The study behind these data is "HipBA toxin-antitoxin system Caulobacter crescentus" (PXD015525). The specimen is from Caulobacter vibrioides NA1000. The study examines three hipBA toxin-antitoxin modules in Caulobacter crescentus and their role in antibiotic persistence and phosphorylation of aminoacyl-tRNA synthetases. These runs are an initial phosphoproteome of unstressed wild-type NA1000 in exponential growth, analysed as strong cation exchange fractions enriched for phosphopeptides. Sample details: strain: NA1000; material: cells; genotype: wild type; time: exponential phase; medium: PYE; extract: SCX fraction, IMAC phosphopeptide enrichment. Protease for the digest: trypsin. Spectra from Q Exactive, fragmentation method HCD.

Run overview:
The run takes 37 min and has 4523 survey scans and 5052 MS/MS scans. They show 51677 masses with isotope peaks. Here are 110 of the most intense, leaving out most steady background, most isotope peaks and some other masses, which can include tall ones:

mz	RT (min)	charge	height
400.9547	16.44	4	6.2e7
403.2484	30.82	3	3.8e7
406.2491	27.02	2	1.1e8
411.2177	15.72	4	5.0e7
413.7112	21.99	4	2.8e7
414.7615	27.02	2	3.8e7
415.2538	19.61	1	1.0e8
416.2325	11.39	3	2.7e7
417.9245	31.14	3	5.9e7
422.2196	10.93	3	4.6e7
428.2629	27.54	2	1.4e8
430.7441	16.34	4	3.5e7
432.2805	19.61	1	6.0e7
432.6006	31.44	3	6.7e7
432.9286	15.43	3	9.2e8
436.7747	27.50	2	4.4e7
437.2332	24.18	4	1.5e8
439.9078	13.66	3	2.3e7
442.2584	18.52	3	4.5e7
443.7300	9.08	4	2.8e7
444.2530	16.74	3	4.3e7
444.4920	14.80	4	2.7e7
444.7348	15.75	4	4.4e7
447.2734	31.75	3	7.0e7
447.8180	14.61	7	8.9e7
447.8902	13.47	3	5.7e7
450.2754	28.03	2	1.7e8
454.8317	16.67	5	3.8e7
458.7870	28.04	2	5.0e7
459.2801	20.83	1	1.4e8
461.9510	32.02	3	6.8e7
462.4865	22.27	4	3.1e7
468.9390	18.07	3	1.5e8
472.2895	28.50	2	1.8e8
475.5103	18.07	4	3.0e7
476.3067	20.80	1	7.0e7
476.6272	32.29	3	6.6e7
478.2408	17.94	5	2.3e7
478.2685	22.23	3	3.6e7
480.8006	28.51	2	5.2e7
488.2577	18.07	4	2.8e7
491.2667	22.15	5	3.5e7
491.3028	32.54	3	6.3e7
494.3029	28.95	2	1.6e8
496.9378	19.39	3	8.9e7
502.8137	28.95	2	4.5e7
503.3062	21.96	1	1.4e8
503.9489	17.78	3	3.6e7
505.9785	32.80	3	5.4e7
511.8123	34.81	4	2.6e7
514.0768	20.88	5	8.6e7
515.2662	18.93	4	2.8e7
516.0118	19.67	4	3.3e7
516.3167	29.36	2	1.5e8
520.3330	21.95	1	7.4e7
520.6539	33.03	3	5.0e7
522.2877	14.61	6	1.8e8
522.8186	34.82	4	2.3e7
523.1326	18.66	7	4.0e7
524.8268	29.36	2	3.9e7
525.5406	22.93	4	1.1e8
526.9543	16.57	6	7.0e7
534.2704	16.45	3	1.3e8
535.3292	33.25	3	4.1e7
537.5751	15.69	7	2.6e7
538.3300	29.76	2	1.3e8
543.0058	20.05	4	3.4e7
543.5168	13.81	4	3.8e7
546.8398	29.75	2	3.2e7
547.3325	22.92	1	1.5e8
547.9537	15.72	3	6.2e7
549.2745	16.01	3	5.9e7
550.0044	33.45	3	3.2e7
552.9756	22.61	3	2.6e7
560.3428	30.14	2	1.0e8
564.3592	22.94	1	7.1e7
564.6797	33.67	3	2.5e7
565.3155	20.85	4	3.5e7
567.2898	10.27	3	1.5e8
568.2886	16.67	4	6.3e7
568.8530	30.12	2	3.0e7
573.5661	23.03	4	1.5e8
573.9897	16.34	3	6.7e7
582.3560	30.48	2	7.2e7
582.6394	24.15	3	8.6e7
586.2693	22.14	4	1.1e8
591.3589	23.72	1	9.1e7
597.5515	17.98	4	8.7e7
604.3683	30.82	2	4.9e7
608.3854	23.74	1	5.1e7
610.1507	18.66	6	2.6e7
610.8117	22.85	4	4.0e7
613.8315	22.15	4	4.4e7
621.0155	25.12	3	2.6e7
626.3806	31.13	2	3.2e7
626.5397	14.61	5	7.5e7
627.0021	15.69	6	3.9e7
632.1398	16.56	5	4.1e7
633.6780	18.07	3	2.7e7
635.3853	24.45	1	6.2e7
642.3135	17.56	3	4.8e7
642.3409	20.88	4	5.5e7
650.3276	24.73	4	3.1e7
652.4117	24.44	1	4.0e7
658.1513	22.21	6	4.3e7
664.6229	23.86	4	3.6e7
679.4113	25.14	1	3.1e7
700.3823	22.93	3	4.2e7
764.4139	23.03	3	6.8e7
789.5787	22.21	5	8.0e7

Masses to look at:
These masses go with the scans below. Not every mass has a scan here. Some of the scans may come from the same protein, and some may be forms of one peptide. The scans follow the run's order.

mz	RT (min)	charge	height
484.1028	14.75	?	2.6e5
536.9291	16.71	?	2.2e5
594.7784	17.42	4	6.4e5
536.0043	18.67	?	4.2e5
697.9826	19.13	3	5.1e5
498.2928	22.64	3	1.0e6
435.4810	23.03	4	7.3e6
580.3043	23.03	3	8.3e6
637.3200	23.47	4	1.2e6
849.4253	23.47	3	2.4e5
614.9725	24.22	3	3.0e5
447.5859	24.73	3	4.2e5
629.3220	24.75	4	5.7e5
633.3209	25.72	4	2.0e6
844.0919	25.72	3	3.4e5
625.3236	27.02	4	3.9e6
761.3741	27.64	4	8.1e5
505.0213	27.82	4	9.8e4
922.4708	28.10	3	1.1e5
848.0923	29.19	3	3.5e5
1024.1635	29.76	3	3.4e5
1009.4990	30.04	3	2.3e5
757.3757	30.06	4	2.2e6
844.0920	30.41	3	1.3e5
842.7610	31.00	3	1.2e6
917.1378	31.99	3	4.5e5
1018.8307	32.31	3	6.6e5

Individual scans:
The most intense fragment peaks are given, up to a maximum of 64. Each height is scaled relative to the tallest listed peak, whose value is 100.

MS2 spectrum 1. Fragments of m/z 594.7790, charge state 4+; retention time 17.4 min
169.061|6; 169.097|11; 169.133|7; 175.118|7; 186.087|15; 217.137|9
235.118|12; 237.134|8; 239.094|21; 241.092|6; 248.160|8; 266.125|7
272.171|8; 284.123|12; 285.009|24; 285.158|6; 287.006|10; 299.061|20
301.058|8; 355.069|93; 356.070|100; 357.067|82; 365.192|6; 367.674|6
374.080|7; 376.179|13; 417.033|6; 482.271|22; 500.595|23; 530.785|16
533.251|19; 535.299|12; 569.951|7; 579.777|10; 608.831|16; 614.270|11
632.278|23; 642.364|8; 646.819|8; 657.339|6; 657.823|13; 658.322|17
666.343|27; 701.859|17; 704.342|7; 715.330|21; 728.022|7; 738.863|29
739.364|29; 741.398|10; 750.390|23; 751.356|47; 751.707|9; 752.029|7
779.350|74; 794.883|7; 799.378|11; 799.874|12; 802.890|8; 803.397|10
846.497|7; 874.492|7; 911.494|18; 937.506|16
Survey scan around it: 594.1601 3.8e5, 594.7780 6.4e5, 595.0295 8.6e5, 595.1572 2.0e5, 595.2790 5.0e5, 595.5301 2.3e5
Assignment: AGREMSFPADGVS(ph)GATRAPGPHK
Certainty: toss-up
Next best: AGREMSFPADGVSGAT(ph)RAPGPHK, toss-up
Same sequence; the site is what is uncertain.
Protein: Periplasmic protein (CCNA_03156, A0A0H3CCI1)
Fragment ions (first sequence): 284.123: internal-PAD | 530.785: y11-H3PO4^2 | 533.251: y16^3 | 535.299: y5 | 579.777: y11^2 | 608.831: y13-H3PO4^2 | 614.270: b6-H2O | 632.278: b6 | 657.823: y13^2 | 658.322: y13^2+i | 666.343: y14-H3PO4^2 | 701.859: y15-H3PO4^2 | 715.330: y14^2 | 750.390: y16-H3PO4^2 | 751.356: a7 | 779.350: b7 | 799.378: y16^2 | 799.874: y16^2+i

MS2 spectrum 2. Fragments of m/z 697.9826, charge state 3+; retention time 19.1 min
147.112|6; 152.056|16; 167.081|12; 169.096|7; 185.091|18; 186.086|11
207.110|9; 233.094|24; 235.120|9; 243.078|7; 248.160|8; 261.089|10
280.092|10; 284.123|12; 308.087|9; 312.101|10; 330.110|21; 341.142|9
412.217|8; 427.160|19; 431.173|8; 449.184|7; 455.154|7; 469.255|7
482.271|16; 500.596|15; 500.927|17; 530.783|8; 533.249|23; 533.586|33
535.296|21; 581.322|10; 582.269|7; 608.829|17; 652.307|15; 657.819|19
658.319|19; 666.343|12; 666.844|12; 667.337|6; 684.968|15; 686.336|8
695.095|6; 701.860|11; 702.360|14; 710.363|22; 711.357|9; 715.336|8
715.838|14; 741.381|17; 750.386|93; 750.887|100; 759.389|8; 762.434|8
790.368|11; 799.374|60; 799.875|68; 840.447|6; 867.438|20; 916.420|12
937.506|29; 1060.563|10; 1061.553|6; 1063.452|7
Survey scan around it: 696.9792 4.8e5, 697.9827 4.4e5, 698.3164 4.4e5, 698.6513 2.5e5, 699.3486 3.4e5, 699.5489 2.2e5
Assignment: EMSFPADGVS(ph)GATRAPGPHK
Certainty: toss-up
Next best: EMSFPADGVSGAT(ph)RAPGPHK, long shot
Same sequence; the site is what is uncertain.
Protein: Periplasmic protein (CCNA_03156, A0A0H3CCI1)
Fragment ions (first sequence): 147.112: y1 | 233.094: a2 | 243.078: b2-H2O | 261.089: b2 | 284.123: internal-PAD | 330.110: b3-H2O | 341.142: internal-PADG | 530.783: y11-H3PO4^2 | 535.296: y5 | 608.829: y13-H3PO4^2 | 657.819: y13^2 | 658.319: y13^2+i | 666.343: y14-H3PO4^2 | 666.844: y14-H3PO4^2+i | 701.860: y15-H3PO4^2 | 702.360: y15-H3PO4^2+i | 715.336: y14^2 | 715.838: y14^2+i | 750.386: y16-H3PO4^2 | 750.887: y16-H3PO4^2+i | 762.434: y7 | 790.368: y16-H2O^2 | 799.374: y16^2 | 799.875: y16^2+i | 867.438: y18-H3PO4^2 | 916.420: y18^2 | 1060.563: y11-H3PO4

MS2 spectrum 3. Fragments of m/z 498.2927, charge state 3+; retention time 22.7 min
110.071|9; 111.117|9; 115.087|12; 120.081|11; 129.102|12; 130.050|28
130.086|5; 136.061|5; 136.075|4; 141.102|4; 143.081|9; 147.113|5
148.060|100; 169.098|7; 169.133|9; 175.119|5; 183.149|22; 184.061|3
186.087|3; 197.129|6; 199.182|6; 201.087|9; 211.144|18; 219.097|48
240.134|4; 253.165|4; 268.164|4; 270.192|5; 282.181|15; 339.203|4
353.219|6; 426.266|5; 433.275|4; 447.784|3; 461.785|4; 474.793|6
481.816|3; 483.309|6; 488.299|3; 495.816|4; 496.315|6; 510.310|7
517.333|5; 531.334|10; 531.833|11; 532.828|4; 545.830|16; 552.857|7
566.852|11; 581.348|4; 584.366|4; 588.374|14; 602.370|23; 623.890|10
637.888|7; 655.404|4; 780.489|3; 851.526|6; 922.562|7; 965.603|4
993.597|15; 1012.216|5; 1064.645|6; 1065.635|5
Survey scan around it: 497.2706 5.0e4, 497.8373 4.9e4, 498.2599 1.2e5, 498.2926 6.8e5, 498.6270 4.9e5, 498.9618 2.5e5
Assignment: LRWKPVAAAPLAAE
Certainty: near certain
Protein: Probable glycine dehydrogenase (decarboxylating) subunit 2 (gcvPB, Q9A354)
Fragment ions: 115.087: internal-AA-CO | 130.050: y1-H2O | 141.102: internal-AP-CO | 143.081: internal-AA | 148.060: y1 | 169.098: internal-AP | 169.133: internal-PV-CO | 183.149: internal-PL-CO | 197.129: internal-PV | 201.087: y2-H2O | 211.144: internal-PL | 219.097: y2 | 240.134: internal-AAP | 253.165: b2-NH3 | 268.164: internal-PVA | 270.192: b2 | 282.181: internal-APL | 339.203: internal-PVAA | 353.219: internal-AAPL | 426.266: b7^2 | 461.785: b8^2 | 488.299: b9-H2O^2 | 545.830: b10^2 | 584.366: b4 | 602.370: b11^2 | 637.888: b12^2 | 780.489: b6 | 851.526: b7 | 922.562: b8 | 965.603: a9 | 993.597: b9

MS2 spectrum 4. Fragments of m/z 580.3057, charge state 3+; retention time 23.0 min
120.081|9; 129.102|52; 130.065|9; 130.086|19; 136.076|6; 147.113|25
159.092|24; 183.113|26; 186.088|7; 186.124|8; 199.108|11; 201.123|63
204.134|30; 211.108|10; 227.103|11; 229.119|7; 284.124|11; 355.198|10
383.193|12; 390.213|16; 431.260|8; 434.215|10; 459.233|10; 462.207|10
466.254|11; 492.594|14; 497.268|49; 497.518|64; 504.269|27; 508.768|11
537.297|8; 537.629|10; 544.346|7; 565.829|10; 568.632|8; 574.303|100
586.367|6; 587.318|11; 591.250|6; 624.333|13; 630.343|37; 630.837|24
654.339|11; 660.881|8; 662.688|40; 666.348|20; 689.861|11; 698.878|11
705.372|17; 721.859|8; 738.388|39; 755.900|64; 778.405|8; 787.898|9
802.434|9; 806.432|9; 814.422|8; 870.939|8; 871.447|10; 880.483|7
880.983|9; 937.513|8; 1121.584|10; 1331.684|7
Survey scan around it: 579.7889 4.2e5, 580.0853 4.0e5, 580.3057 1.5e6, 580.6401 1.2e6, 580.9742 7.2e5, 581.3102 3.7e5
Assignment: EVGGHEAVRVPFAWGK
Certainty: near certain
Protein: Periplasmic protein (CCNA_03156, A0A0H3CCI1)
Fragment ions: 120.081: imm(F) | 129.102: y1-H2O | 130.086: y1-NH3 | 147.113: y1 | 159.092: imm(W) | 186.124: y2-H2O | 201.123: a2 | 204.134: y2 | 211.108: b2-H2O | 229.119: b2 | 390.213: y3 | 459.233: b9-H2O^2 | 462.207: b5-H2O | 504.269: y14^3 | 508.768: b10-H2O^2 | 565.829: y10^2 | 574.303: prec-H2O^3 | 591.250: b6-H2O | 630.343: y11^2 | 666.348: b13-H2O^2 | 698.878: y12^2 | 705.372: y6 | 755.900: y14^2 | 787.898: b15-H2O^2 | 1331.684: b13-H2O

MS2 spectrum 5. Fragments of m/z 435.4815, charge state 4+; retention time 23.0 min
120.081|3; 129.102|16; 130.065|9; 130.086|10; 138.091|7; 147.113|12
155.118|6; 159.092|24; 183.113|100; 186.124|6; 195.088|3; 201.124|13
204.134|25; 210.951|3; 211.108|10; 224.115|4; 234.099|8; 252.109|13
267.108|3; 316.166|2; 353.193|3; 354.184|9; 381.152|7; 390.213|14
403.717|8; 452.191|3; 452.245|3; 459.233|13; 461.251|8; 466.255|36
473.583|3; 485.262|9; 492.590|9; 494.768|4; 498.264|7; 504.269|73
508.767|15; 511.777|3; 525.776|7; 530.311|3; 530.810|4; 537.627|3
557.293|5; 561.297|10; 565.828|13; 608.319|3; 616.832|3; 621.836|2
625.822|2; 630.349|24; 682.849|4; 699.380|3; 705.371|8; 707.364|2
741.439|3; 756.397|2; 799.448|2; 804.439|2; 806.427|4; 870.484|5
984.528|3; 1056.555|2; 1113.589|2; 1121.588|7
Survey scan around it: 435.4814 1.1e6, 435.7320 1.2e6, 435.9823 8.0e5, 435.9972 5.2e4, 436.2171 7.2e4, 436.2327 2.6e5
Same neutral mass as scan 4, in a different charge state and at about the same time. Recurring here: scan 4's y1, y2, y3, y6, y10^2, y11^2 and y14^3.
Assignment: EVGGHEAVRVPFAWGK
Certainty: near certain
Protein: Periplasmic protein (CCNA_03156, A0A0H3CCI1)
Fragment ions: 120.081: imm(F) | 129.102: y1-H2O | 130.086: y1-NH3 | 147.113: y1 | 159.092: imm(W) | 186.124: y2-H2O | 195.088: internal-GH | 201.124: a2 | 204.134: y2 | 211.108: b2-H2O | 252.109: internal-GGH | 267.108: internal-HE | 316.166: internal-PFA | 353.193: y6^2 | 381.152: internal-GGHE | 390.213: y3 | 459.233: b9-H2O^2 | 461.251: y4 | 466.255: y12^3 | 485.262: y13^3 | 504.269: y14^3 | 508.767: b10-H2O^2 | 530.311: y9^2 | 557.293: b11-H2O^2 | 565.828: y10^2 | 608.319: y5 | 621.836: y11-NH3^2 | 630.349: y11^2 | 705.371: y6 | 804.439: y7 | 1113.589: b11-H2O

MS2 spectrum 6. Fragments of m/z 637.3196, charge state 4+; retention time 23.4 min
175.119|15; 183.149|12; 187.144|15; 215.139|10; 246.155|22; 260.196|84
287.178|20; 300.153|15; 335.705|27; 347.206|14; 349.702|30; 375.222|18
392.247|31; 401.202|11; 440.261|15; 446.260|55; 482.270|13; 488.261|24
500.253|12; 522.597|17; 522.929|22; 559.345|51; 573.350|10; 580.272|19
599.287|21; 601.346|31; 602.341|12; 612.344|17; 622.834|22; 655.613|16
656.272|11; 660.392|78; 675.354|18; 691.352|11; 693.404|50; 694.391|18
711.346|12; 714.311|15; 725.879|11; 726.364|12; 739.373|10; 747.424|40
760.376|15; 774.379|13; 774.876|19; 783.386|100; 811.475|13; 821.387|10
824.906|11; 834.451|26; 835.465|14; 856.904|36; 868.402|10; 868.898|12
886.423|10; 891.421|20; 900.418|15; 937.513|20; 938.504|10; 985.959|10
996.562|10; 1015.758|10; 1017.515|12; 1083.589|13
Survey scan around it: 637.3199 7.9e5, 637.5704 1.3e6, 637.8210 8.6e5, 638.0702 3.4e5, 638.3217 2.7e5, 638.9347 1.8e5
Assignment: LW(diox)RLPLNASHETDM(ox)SSTIADLK
Certainty: very likely
Protein: Probable cytosol aminopeptidase (pepA, A0A0H3C759)
Fragment ions: 187.144: internal-TI-CO | 215.139: internal-TI | 260.196: y2 | 300.153: internal-IAD | 349.702: b5^2 | 375.222: y3 | 401.202: internal-TIAD | 446.260: y4 | 488.261: b3 | 522.597: b13^3 | 522.929: b13^3+i | 559.345: y5 | 573.350: a4 | 599.287: y11^2 | 601.346: b4 | 660.392: y6 | 675.354: b11^2 | 725.879: b12^2 | 747.424: y7 | 774.379: b13-H2O^2 | 774.876: b13-NH3^2 | 783.386: b13^2 | 811.475: b6 | 834.451: y8 | 856.904: b14^2 | 868.402: y16^2 | 868.898: y16^2+i | 891.421: b15-H2O^2 | 900.418: b15^2 | 985.959: b17-NH3^2 | 996.562: b8 | 1083.589: b9

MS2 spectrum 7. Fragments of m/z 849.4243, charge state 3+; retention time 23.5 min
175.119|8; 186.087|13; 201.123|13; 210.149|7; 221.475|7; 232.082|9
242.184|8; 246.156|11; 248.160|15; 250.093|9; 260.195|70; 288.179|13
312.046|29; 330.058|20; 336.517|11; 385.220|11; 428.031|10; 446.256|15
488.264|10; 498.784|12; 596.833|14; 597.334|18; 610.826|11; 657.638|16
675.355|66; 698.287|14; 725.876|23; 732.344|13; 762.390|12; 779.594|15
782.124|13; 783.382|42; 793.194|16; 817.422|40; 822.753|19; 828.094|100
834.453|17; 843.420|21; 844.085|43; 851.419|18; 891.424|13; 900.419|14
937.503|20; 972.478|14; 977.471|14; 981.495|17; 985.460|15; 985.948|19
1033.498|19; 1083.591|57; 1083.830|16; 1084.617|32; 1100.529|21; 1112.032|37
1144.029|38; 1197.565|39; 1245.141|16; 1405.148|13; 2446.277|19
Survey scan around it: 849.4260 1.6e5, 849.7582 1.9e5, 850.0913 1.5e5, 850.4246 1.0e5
The same neutral mass as scan 6, at another charge and at about the same time. The peaks in common include scan 6's b9, b11^2, b12^2, b13^2, b15^2, y2, y4 and y8.
Assignment: LW(diox)RLPLNASHETDM(ox)SSTIADLK
Certainty: very likely
Protein: Probable cytosol aminopeptidase (pepA, A0A0H3C759)
Fragment ions: 186.087: internal-NA | 242.184: y2-H2O | 260.195: y2 | 446.256: y4 | 488.264: b3 | 498.784: b8^2 | 610.826: b10^2 | 675.355: b11^2 | 725.876: b12^2 | 732.344: y13^2 | 783.382: b13^2 | 817.422: y8-NH3 | 828.094: prec-CH4SO^3 | 834.453: y8 | 843.420: prec-H2O^3 | 891.424: b15-H2O^2 | 900.419: b15^2 | 981.495: y9 | 985.460: b17-H2O^2 | 985.948: b17-NH3^2 | 1083.591: b9 | 1144.029: b20^2 | 1197.565: y11

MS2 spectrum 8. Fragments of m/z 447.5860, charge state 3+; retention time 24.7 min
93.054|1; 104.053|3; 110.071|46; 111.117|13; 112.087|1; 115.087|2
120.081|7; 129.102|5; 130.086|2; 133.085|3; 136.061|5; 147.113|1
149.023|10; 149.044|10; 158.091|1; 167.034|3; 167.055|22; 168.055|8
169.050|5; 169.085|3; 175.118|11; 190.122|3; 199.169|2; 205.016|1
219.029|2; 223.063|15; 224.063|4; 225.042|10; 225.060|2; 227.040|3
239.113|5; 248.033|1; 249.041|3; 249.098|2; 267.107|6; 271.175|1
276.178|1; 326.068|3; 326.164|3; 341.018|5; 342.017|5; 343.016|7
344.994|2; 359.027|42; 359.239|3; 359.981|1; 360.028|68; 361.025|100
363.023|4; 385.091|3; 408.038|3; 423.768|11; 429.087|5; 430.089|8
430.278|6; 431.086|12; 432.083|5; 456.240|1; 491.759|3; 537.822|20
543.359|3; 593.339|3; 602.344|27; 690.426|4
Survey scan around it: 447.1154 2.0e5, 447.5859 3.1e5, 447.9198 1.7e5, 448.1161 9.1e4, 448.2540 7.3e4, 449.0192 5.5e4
Assignment: HELDRFIAALR
Certainty: near certain
Protein: Probable glycine dehydrogenase (decarboxylating) subunit 2 (gcvPB, Q9A354)
Fragment ions: 110.071: imm(H) | 112.087: imm(R-NH3) | 120.081: imm(F) | 158.091: y1-NH3 | 175.118: y1 | 239.113: a2 | 249.098: b2-H2O | 267.107: b2 | 271.175: y2-NH3 | 326.164: b5^2 | 359.239: y3 | 423.768: y7^2 | 430.278: y4 | 456.240: b7^2 | 491.759: b8^2 | 537.822: y9^2 | 543.359: y5 | 593.339: y10-H2O^2 | 602.344: y10^2 | 690.426: y6

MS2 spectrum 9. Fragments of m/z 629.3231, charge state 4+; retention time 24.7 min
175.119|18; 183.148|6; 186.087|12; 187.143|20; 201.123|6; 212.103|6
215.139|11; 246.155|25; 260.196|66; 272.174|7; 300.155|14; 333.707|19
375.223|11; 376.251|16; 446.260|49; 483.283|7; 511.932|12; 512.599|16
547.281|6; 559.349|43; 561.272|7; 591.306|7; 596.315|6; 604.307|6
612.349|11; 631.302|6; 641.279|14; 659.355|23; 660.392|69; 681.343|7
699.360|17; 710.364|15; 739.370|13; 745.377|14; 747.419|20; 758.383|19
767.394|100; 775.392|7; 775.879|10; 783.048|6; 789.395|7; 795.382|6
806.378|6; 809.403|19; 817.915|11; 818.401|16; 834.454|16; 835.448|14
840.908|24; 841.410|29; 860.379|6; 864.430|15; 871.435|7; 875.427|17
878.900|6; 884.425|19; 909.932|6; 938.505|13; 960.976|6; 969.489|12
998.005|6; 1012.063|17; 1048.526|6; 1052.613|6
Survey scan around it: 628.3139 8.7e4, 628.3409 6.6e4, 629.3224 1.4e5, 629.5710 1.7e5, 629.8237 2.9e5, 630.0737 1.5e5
Against scan 6, the neutral mass is about 31.99 Da lighter. The peaks in common include that scan's y2, y3, y4, y5, y6, y7 and y8. Moved by the same mass, divided by the ion's charge: that scan's b5^2 to 333.707, b11^2 to 659.355, b13^2 to 767.394, b13^3 to 511.932, b14^2 to 840.908.
Assignment: LWRLPLNASHETDM(ox)SSTIADLK
Certainty: very likely
Protein: Probable cytosol aminopeptidase (pepA, A0A0H3C759)
Fragment ions: 186.087: internal-NA | 187.143: internal-TI-CO | 215.139: internal-TI | 260.196: y2 | 272.174: a2 | 300.155: internal-IAD | 333.707: b5^2 | 375.223: y3 | 446.260: y4 | 511.932: b13^3 | 559.349: y5 | 659.355: b11^2 | 660.392: y6 | 747.419: y7 | 758.383: b13-H2O^2 | 767.394: b13^2 | 834.454: y8 | 840.908: b14^2 | 841.410: b14^2+i | 875.427: b15-H2O^2 | 884.425: b15^2

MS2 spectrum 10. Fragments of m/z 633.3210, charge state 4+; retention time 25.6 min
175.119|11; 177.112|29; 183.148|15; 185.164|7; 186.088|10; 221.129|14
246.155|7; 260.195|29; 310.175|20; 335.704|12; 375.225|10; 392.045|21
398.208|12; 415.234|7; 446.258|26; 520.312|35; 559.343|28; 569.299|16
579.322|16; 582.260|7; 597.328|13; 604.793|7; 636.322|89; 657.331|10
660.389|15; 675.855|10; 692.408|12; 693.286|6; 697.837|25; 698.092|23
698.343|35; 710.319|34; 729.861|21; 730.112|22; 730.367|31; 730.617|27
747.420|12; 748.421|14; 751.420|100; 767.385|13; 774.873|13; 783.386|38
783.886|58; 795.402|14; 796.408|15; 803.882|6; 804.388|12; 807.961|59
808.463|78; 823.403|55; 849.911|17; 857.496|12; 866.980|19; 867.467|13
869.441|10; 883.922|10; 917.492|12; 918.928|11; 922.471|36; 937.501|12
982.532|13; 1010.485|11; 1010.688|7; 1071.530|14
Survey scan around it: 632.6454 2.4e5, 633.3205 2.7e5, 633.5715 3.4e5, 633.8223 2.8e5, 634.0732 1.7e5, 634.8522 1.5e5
Assignment: LW(diox)RLPLNASHETDMSSTIADLK
Certainty: long shot
Protein: Probable cytosol aminopeptidase (pepA, A0A0H3C759), if the peptide is right
Fragment ions: 260.195: y2 | 375.225: y3 | 446.258: y4 | 559.343: y5 | 660.389: y6 | 747.420: y7 | 774.873: b13-NH3^2 | 783.386: b13^2 | 783.886: b13^2+i

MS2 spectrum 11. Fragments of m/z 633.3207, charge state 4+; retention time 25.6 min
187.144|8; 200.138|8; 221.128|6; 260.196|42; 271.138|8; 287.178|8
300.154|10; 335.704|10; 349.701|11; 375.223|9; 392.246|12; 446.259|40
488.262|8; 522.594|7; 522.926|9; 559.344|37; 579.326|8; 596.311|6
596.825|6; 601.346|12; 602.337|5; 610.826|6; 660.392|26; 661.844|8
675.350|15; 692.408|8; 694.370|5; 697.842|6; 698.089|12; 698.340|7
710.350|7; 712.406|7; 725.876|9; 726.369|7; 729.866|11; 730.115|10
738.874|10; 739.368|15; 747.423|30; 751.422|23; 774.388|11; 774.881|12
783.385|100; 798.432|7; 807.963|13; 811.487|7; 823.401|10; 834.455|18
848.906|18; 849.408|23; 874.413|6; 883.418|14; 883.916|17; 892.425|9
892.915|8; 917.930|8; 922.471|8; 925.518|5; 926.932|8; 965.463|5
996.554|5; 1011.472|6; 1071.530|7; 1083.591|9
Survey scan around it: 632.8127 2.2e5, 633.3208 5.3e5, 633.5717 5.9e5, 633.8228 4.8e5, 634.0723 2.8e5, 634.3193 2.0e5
Compared with scan 6, this peptide measures about 16.00 Da lighter. Shared peaks include scan 6's b13^3, y2, y3, y4, y5, y6, y7 and y8. Moved by the same mass, divided by the ion's charge: that scan's b14^2 to 848.906, b15^2 to 892.425.
Assignment: LW(diox)RLPLNASHETDMSSTIADLK
Certainty: very likely
Protein: Probable cytosol aminopeptidase (pepA, A0A0H3C759)
Fragment ions: 260.196: y2 | 300.154: internal-IAD | 349.701: b5^2 | 375.223: y3 | 446.259: y4 | 488.262: b3 | 522.594: b13^3 | 522.926: b13^3+i | 559.344: y5 | 601.346: b4 | 610.826: b10^2 | 660.392: y6 | 675.350: b11^2 | 725.876: b12^2 | 747.423: y7 | 774.388: b13-H2O^2 | 774.881: b13-NH3^2 | 783.385: b13^2 | 811.487: b6 | 834.455: y8 | 848.906: b14^2 | 849.408: b14^2+i | 883.418: b15-H2O^2 | 883.916: b15-NH3^2 | 892.425: b15^2 | 925.518: b7 | 926.932: b16-H2O^2 | 965.463: y18^2 | 996.554: b8 | 1083.591: b9

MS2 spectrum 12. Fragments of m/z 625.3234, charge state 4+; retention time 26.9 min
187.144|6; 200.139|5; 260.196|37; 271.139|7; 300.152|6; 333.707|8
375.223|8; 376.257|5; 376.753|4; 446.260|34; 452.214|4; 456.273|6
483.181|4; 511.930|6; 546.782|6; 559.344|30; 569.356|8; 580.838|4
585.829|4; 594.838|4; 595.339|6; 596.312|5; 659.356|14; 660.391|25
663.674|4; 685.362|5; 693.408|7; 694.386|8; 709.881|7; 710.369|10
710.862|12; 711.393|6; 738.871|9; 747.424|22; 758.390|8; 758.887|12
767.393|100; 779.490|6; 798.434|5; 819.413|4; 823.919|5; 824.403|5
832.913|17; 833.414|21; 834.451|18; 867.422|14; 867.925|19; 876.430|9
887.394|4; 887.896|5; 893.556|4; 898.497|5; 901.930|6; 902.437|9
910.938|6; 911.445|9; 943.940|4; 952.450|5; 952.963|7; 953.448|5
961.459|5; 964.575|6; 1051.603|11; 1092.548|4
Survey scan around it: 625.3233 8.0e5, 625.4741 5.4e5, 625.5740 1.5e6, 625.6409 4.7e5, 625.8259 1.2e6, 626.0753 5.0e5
Compared with scan 9, this peptide measures about 16.00 Da lighter. The peaks in common include scan 9's b13^3, y2, y3, y4, y5, y6, y7 and y8. Shifted by that mass, divided by the ion's charge: scan 9's b14^2 to 832.913, b15^2 to 876.430.
Assignment: LWRLPLNASHETDMSSTIADLK
Certainty: near certain
Protein: Probable cytosol aminopeptidase (pepA, A0A0H3C759)
Fragment ions: 260.196: y2 | 300.152: internal-IAD | 333.707: b5^2 | 375.223: y3 | 446.260: y4 | 456.273: b3 | 483.181: internal-HETD | 511.930: b13^3 | 559.344: y5 | 569.356: b4 | 585.829: b10-H2O^2 | 594.838: b10^2 | 595.339: b10^2+i | 659.356: b11^2 | 660.391: y6 | 709.881: b12^2 | 747.424: y7 | 758.390: b13-H2O^2 | 758.887: b13-NH3^2 | 767.393: b13^2 | 779.490: b6 | 824.403: b14-NH3^2 | 832.913: b14^2 | 833.414: b14^2+i | 834.451: y8 | 867.422: b15-H2O^2 | 867.925: b15-H2O^2+i | 876.430: b15^2 | 910.938: b16-H2O^2 | 911.445: b16-H2O^2+i | 961.459: b17-H2O^2 | 964.575: b8 | 1051.603: b9

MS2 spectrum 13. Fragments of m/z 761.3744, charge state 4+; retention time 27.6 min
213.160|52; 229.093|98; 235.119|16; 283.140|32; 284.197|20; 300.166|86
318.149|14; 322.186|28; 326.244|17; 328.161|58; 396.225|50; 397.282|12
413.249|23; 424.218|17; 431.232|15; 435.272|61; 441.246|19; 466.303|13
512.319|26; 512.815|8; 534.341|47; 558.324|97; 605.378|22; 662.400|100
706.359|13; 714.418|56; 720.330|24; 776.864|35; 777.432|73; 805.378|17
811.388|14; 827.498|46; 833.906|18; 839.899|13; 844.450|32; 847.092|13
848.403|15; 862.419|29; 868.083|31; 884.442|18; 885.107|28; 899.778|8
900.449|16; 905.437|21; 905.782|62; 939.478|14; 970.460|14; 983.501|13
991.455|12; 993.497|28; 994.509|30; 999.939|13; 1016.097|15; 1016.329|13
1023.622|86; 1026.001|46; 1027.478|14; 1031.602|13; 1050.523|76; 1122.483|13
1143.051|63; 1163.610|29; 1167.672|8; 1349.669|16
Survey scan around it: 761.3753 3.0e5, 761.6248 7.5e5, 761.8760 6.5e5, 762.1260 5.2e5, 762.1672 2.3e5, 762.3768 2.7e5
Assignment: GGNVLGLM(ox)PHPDRAFDADLGSEDGAVLFR
Certainty: near certain
Protein: Phosphoribosylformylglycinamidine synthase subunit PurQ (purQ, Q9A5F3)
Fragment ions: 213.160: internal-VL | 229.093: b3 | 235.119: internal-PH | 284.197: internal-LGL | 300.166: a4 | 318.149: internal-GLM(ox) | 322.186: y2 | 328.161: b4 | 413.249: a5 | 424.218: b5-NH3 | 431.232: internal-LGLM(ox) | 435.272: y3 | 441.246: b5 | 534.341: y4 | 605.378: y5 | 662.400: y6 | 777.432: y7 | 811.388: y22^3 | 868.083: y24^3 | 905.782: y25^3 | 993.497: y9 | 994.509: y9+i | 1026.001: y19^2 | 1050.523: y10 | 1143.051: y21^2 | 1163.610: y11 | 1349.669: y13

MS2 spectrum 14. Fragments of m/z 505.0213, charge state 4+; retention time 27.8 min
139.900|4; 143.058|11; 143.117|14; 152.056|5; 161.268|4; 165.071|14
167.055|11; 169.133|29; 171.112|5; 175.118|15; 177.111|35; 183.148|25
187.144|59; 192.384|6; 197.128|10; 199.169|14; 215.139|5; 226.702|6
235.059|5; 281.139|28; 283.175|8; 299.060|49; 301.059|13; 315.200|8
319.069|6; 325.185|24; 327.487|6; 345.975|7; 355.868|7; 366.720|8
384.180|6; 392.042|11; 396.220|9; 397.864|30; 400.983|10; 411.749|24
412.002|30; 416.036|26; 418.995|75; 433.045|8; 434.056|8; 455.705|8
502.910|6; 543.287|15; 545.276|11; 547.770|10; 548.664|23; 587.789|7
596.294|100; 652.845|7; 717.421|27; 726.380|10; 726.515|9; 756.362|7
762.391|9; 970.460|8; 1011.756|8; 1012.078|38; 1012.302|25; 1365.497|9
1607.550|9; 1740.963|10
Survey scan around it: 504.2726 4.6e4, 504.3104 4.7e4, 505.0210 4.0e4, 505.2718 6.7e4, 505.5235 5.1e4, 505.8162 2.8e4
Assignment: GLPVQAFLPALHPDDRDR
Certainty: very likely
Protein: histidine kinase (CCNA_00879, A0A0H3C6I8)
Fragment ions: 143.117: a2 | 171.112: b2 | 175.118: y1 | 281.139: y4^2 | 325.185: internal-PVQ | 396.220: internal-PVQA | 397.864: y10^3 | 455.705: y7^2 | 543.287: internal-PVQAF | 547.770: y9^2 | 587.789: y10-NH3^2 | 596.294: y10^2 | 652.845: y11^2 | 726.380: y12^2

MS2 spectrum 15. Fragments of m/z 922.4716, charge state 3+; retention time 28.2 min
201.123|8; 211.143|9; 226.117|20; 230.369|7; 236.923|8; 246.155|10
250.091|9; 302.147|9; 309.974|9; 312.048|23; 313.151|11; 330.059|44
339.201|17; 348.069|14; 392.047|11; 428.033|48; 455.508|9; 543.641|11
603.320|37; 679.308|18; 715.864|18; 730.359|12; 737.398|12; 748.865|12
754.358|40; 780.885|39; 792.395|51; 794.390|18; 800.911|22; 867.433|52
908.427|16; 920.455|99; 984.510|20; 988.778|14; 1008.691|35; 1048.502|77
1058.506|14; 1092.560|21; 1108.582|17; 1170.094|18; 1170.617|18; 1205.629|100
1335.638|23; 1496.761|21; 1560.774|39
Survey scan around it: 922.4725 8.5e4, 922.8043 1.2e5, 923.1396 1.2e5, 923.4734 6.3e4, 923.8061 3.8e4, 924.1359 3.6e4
Assignment: LPGFSDIHPLQPQSTVQGALELM(ox)DR
Certainty: very likely
Protein: Probable glycine dehydrogenase (decarboxylating) subunit 2 (gcvPB, Q9A354)
Fragment ions: 201.123: internal-TV | 211.143: b2 | 226.117: internal-QP | 302.147: internal-PGF | 313.151: internal-PQS | 339.201: internal-PLQ | 603.320: b11^2 | 679.308: y5 | 715.864: b13^2 | 780.885: y14^2 | 792.395: y6 | 800.911: b15-H2O^2 | 867.433: b8 | 920.455: y8 | 984.510: y9-CH4SO | 1048.502: y9 | 1108.582: b21^2 | 1205.629: b11 | 1335.638: y12 | 1496.761: y14-CH4SO | 1560.774: y14

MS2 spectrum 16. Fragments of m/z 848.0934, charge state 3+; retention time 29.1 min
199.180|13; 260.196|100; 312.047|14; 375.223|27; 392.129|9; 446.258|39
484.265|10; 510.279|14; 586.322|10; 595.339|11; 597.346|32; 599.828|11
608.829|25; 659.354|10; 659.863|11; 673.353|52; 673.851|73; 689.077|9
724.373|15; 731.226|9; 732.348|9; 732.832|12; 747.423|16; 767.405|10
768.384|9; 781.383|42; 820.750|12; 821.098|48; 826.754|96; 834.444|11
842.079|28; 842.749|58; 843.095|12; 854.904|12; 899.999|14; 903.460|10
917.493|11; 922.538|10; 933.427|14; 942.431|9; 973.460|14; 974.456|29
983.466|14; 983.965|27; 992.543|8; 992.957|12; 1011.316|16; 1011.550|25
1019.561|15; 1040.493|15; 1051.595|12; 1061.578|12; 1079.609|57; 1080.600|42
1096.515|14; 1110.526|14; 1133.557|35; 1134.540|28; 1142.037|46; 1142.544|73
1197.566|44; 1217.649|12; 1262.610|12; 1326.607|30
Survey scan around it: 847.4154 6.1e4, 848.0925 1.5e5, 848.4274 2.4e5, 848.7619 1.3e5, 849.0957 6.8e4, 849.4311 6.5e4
Compared with scan 9, this peptide measures about 28.00 Da heavier. Recurring here: that scan's y2, y3, y4, y7 and y8. Moved by the same mass, divided by the ion's charge: that scan's b11^2 to 673.353, b13^2 to 781.383, b14^2 to 854.904.
Assignment: (fo)-LWRLPLNASHETDM(ox)SSTIADLK
Certainty: toss-up
Protein: Probable cytosol aminopeptidase (pepA, A0A0H3C759), if the peptide is right
Fragment ions: 260.196: y2 | 375.223: y3 | 446.258: y4 | 484.265: b3 | 597.346: b4 | 599.828: b10-H2O^2 | 608.829: b10^2 | 673.353: b11^2 | 673.851: b11^2+i | 747.423: y7 | 781.383: b13^2 | 826.754: prec-CH4SO^3 | 834.444: y8 | 842.079: prec-H2O^3 | 854.904: b14^2 | 917.493: y9-CH4SO | 933.427: b16-NH3^2 | 973.460: y18^2 | 983.466: b17-H2O^2 | 983.965: b17-H2O^2+i | 1040.493: b18-NH3^2 | 1051.595: a9 | 1061.578: b9-H2O | 1079.609: b9 | 1096.515: y10 | 1142.037: b20^2 | 1142.544: b20^2+i | 1197.566: y11 | 1262.610: y12-CH4SO | 1326.607: y12

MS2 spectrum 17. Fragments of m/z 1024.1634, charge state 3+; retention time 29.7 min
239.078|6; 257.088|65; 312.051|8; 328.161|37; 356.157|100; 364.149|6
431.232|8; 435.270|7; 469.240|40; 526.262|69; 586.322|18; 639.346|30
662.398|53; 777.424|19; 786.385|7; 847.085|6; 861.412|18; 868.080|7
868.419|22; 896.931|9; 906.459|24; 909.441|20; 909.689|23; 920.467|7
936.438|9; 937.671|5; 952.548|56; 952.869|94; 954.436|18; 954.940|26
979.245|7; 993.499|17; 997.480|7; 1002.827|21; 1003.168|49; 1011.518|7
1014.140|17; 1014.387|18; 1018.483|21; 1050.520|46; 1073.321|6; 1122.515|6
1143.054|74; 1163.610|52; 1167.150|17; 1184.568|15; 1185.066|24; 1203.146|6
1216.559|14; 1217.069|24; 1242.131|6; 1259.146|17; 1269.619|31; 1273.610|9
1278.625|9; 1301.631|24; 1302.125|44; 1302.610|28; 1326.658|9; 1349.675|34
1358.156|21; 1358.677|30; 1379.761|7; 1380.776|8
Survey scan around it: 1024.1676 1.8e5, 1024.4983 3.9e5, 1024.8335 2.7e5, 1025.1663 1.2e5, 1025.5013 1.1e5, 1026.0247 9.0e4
Against scan 13, this peptide measures about 28.00 Da heavier. Recurring here: that scan's y3, y6, y7, y9, y10, y11, y13 and y21^2. Shifted by that mass: scan 13's b3 to 257.088, b4 to 356.157, b5 to 469.240.
Assignment: (fo)-GGNVLGLM(ox)PHPDRAFDADLGSEDGAVLFR
Certainty: very likely
Protein: Phosphoribosylformylglycinamidine synthase subunit PurQ (purQ, Q9A5F3)
Fragment ions: 239.078: b3-H2O | 257.088: b3 | 328.161: a4 | 356.157: b4 | 431.232: internal-LGLM(ox) | 435.270: y3 | 469.240: b5 | 526.262: b6 | 639.346: b7 | 662.398: y6 | 777.424: y7 | 786.385: b8 | 861.412: b16^2 | 896.931: b17^2 | 906.459: y8 | 954.436: b18^2 | 954.940: b18^2+i | 993.499: y9 | 1002.827: prec-CH4SO^3 | 1003.168: prec-CH4SO^3+i | 1018.483: prec-NH3^3 | 1050.520: y10 | 1143.054: y21^2 | 1163.610: y11 | 1184.568: y22-CH4SO^2 | 1185.066: y22-CH4SO^2+i | 1216.559: y22^2 | 1217.069: y22^2+i | 1269.619: y24-CH4SO^2 | 1278.625: y12 | 1301.631: y24^2 | 1302.125: y24^2+i | 1349.675: y13 | 1358.156: y25^2

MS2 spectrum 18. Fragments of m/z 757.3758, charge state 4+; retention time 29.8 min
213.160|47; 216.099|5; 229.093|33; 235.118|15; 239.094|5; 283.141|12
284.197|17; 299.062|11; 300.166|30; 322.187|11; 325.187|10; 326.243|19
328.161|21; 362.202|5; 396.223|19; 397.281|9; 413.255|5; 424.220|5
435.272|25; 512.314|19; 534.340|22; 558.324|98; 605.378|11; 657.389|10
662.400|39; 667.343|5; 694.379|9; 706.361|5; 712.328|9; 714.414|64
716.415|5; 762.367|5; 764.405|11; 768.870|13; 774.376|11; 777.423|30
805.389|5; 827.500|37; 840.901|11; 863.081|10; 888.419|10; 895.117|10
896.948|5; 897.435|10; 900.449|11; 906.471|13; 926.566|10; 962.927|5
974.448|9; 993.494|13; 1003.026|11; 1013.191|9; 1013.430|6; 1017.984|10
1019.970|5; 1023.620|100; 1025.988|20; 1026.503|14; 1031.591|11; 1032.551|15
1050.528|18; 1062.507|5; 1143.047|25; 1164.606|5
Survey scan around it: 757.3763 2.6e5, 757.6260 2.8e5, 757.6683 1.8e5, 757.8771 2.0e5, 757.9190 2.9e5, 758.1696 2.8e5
Against scan 13, this peptide measures about 15.99 Da lighter. Recurring here: that scan's y4, y5, y6, y7, y9, y10, y19^2 and y21^2. Moved by the same mass, divided by the ion's charge: scan 13's y25^3 to 900.449.
Assignment: GGNVLGLMPHPDRAFDADLGSEDGAVLFR
Certainty: very likely
Protein: Phosphoribosylformylglycinamidine synthase subunit PurQ (purQ, Q9A5F3)
Fragment ions: 229.093: b3 | 284.197: internal-LGL | 300.166: a4 | 322.187: y2 | 328.161: b4 | 424.220: b5-NH3 | 435.272: y3 | 534.340: y4 | 605.378: y5 | 662.400: y6 | 762.367: y21^3 | 777.423: y7 | 900.449: y25^3 | 906.471: y8 | 993.494: y9 | 1025.988: y19^2 | 1050.528: y10 | 1143.047: y21^2
Likely interfering peptide: VIIAGAGGAAHLPGMAASMTNLPVLGVPVQSK, charge 4, m/z 757.67; its peaks: 213.160: b2 | 326.243: b3 | 362.202: y3 | 397.281: b4 | 558.324: y5 | 657.389: y6 | 714.414: y7 | 827.500: y8 | 926.566: y9 | 1023.620: y10

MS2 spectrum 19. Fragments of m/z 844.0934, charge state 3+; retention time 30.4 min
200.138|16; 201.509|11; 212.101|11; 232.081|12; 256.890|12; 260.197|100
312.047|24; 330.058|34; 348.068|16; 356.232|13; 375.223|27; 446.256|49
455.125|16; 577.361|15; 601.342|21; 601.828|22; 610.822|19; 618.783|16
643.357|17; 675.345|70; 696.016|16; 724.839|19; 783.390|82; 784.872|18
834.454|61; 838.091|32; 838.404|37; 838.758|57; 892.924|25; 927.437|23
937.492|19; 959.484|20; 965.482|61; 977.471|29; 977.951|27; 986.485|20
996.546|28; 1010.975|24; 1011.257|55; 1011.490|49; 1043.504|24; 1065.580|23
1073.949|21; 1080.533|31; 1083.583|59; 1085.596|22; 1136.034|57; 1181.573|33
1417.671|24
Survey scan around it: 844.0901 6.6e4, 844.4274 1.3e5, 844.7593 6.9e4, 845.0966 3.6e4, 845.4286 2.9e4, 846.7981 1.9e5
Same neutral mass as scan 11, in a different charge state, but 5 min later. Shared peaks include scan 11's b9, b10^2, b11^2, b13^2, y2, y3, y4 and y8.
Assignment: LW(diox)RLPLNASHETDMSSTIADLK
Certainty: very likely
Protein: Probable cytosol aminopeptidase (pepA, A0A0H3C759)
Fragment ions: 260.197: y2 | 375.223: y3 | 446.256: y4 | 601.342: b4 | 601.828: b10-H2O^2 | 610.822: b10^2 | 643.357: y6-NH3 | 675.345: b11^2 | 783.390: b13^2 | 834.454: y8 | 838.091: prec-H2O^3 | 838.404: prec-NH3^3 | 927.437: b16-NH3^2 | 965.482: y9 | 977.471: b17-H2O^2 | 977.951: b17-NH3^2 | 996.546: b8 | 1065.580: b9-H2O | 1080.533: y10 | 1083.583: b9 | 1136.034: b20^2 | 1181.573: y11

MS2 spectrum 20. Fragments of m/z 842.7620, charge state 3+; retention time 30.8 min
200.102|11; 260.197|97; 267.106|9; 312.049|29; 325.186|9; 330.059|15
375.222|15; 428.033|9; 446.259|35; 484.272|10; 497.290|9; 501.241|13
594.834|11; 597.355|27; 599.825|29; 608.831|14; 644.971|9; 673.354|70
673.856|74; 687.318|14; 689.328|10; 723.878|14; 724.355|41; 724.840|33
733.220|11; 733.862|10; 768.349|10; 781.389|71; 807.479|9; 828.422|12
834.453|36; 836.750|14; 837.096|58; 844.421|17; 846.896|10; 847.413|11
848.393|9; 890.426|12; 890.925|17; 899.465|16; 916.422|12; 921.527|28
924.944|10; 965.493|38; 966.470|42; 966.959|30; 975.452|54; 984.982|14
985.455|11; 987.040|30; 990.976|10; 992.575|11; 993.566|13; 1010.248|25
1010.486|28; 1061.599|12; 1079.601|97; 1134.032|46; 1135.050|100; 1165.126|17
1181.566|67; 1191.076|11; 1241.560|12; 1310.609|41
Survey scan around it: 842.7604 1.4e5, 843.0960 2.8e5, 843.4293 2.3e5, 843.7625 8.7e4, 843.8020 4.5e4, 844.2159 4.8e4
Assignment: (fo)-LWRLPLNASHETDMSSTIADLK
Certainty: long shot
Protein: Probable cytosol aminopeptidase (pepA, A0A0H3C759), if the peptide is right
Fragment ions: 260.197: y2 | 267.106: internal-HE | 325.186: internal-PLN | 375.222: y3 | 446.259: y4 | 484.272: b3 | 597.355: b4 | 599.825: b10-H2O^2 | 608.831: b10^2 | 673.354: b11^2 | 673.856: b11^2+i | 723.878: b12^2 | 781.389: b13^2 | 807.479: b6 | 834.453: y8 | 836.750: prec-H2O^3 | 846.896: b14^2 | 890.426: b15^2 | 890.925: b15^2+i | 921.527: b7 | 924.944: b16-H2O^2 | 965.493: y9 | 975.452: b17-H2O^2 | 992.575: b8 | 1061.599: b9-H2O | 1079.601: b9 | 1134.032: b20^2 | 1181.566: y11 | 1310.609: y12

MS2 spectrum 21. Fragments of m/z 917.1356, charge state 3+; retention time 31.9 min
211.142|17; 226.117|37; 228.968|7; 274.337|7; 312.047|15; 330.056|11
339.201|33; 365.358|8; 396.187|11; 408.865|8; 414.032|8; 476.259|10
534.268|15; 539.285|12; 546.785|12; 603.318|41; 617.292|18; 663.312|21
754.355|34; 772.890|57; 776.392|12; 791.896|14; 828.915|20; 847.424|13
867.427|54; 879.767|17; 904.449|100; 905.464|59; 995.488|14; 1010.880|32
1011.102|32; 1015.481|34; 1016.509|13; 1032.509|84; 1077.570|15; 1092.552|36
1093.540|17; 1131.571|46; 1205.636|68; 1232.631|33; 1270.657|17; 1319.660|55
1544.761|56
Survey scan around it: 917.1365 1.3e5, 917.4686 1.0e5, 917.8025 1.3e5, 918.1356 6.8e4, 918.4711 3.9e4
Compared with scan 15, the neutral mass is about 16.01 Da lighter. The peaks in common include scan 15's b2, b8, b11 and b11^2. Moved by the same mass: that scan's y5 to 663.312, y6 to 776.392, y8 to 904.449, y9 to 1032.509, y14 to 1544.761.
Assignment: LPGFSDIHPLQPQSTVQGALELMDR
Certainty: near certain
Protein: Probable glycine dehydrogenase (decarboxylating) subunit 2 (gcvPB, Q9A354)
Fragment ions: 211.142: b2 | 226.117: internal-QP | 339.201: internal-PLQ | 476.259: internal-HPLQ | 534.268: y4 | 539.285: b10^2 | 603.318: b11^2 | 617.292: b6 | 663.312: y5 | 772.890: y14^2 | 776.392: y6 | 847.424: y7 | 867.427: b8 | 904.449: y8 | 1015.481: y9-NH3 | 1032.509: y9 | 1077.570: b10 | 1131.571: y10 | 1205.636: b11 | 1232.631: y11 | 1319.660: y12 | 1544.761: y14

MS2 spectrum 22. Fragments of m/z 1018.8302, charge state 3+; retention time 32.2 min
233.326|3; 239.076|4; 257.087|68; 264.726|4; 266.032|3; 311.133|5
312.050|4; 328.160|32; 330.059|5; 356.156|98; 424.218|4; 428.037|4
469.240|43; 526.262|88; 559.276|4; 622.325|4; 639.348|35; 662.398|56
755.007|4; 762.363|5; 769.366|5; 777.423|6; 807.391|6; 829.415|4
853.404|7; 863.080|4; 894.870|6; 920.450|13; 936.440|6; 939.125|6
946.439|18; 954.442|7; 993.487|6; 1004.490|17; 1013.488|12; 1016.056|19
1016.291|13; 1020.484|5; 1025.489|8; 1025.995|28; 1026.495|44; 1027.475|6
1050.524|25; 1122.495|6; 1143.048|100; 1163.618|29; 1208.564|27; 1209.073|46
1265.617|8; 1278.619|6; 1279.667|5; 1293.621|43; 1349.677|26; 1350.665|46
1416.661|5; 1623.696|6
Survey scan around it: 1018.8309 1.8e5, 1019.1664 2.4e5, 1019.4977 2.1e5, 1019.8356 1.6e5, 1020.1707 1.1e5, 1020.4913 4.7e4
Against scan 17, this peptide measures about 16.00 Da lighter. Shared peaks include that scan's b7, y6, y7, y9, y10, y12, y13 and y21^2. Moved by the same mass, divided by the ion's charge: that scan's b16^2 to 853.404, b18^2 to 946.439, y22^2 to 1208.564, y24^2 to 1293.621.
Assignment: (fo)-GGNVLGLMPHPDRAFDADLGSEDGAVLFR
Certainty: very likely
Protein: Phosphoribosylformylglycinamidine synthase subunit PurQ (purQ, Q9A5F3)
Fragment ions: 239.076: b3-H2O | 257.087: b3 | 328.160: a4 | 356.156: b4 | 469.240: b5 | 526.262: b6 | 622.325: b7-NH3 | 639.348: b7 | 662.398: y6 | 777.423: y7 | 853.404: b16^2 | 946.439: b18^2 | 993.487: y9 | 1004.490: b10 | 1025.995: y19^2 | 1026.495: y19^2+i | 1050.524: y10 | 1143.048: y21^2 | 1208.564: y22^2 | 1209.073: y22^2+i | 1278.619: y12 | 1293.621: y24^2 | 1349.677: y13

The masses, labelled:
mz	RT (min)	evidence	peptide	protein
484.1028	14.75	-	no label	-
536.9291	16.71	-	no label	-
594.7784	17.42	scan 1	AGREMSFPADGVS(ph)GATRAPGPHK (site uncertain)	Periplasmic protein (A0A0H3CCI1)
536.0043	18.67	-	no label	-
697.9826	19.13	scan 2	EMSFPADGVS(ph)GATRAPGPHK (site uncertain)	Periplasmic protein (A0A0H3CCI1)
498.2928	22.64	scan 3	LRWKPVAAAPLAAE	gcvPB
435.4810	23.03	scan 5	EVGGHEAVRVPFAWGK	Periplasmic protein (A0A0H3CCI1)
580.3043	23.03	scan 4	EVGGHEAVRVPFAWGK	Periplasmic protein (A0A0H3CCI1)
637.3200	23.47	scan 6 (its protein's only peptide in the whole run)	LW(diox)RLPLNASHETDM(ox)SSTIADLK	pepA (rests on one peptide)
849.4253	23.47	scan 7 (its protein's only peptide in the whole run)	LW(diox)RLPLNASHETDM(ox)SSTIADLK	pepA (rests on one peptide)
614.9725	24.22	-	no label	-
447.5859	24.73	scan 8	HELDRFIAALR	gcvPB
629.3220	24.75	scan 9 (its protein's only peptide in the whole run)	LWRLPLNASHETDM(ox)SSTIADLK	pepA (rests on one peptide)
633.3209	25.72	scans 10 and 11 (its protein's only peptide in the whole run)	LW(diox)RLPLNASHETDMSSTIADLK	pepA (rests on one peptide)
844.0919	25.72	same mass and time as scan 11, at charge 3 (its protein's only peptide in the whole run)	LW(diox)RLPLNASHETDMSSTIADLK	pepA (rests on one peptide)
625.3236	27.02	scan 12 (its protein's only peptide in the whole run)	LWRLPLNASHETDMSSTIADLK	pepA (rests on one peptide)
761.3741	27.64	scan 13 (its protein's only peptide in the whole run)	GGNVLGLM(ox)PHPDRAFDADLGSEDGAVLFR	purQ (rests on one peptide)
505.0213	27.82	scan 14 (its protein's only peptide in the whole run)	GLPVQAFLPALHPDDRDR	histidine kinase (A0A0H3C6I8) (rests on one peptide)
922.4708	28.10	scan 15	LPGFSDIHPLQPQSTVQGALELM(ox)DR	gcvPB
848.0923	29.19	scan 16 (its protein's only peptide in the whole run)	(fo)-LWRLPLNASHETDM(ox)SSTIADLK (uncertain)	pepA, if the peptide is right (rests on one peptide)
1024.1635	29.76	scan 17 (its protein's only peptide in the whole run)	(fo)-GGNVLGLM(ox)PHPDRAFDADLGSEDGAVLFR	purQ (rests on one peptide)
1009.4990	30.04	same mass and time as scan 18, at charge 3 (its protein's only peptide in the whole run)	GGNVLGLMPHPDRAFDADLGSEDGAVLFR	purQ (rests on one peptide)
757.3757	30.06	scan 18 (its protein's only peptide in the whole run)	GGNVLGLMPHPDRAFDADLGSEDGAVLFR	purQ (rests on one peptide)
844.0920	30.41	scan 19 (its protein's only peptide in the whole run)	LW(diox)RLPLNASHETDMSSTIADLK	pepA (rests on one peptide)
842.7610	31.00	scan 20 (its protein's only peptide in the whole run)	(fo)-LWRLPLNASHETDMSSTIADLK (only a guess)	pepA, if the peptide is right (rests on one peptide)
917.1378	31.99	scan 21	LPGFSDIHPLQPQSTVQGALELMDR	gcvPB
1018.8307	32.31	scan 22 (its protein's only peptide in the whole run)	(fo)-GGNVLGLMPHPDRAFDADLGSEDGAVLFR	purQ (rests on one peptide)

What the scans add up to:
- Scans 1, 2, 4 and 5: 3 peptides of Periplasmic protein (CCNA_03156, A0A0H3CCI1). These scans cover residues 86-108 and 135-150 of its 171 residues.
- Scans 3, 8, 15 and 21: 3 peptides of Probable glycine dehydrogenase (decarboxylating) subunit 2 (gcvPB, Q9A354). These scans cover residues 118-142, 464-474 and 511-524 of its 524 residues.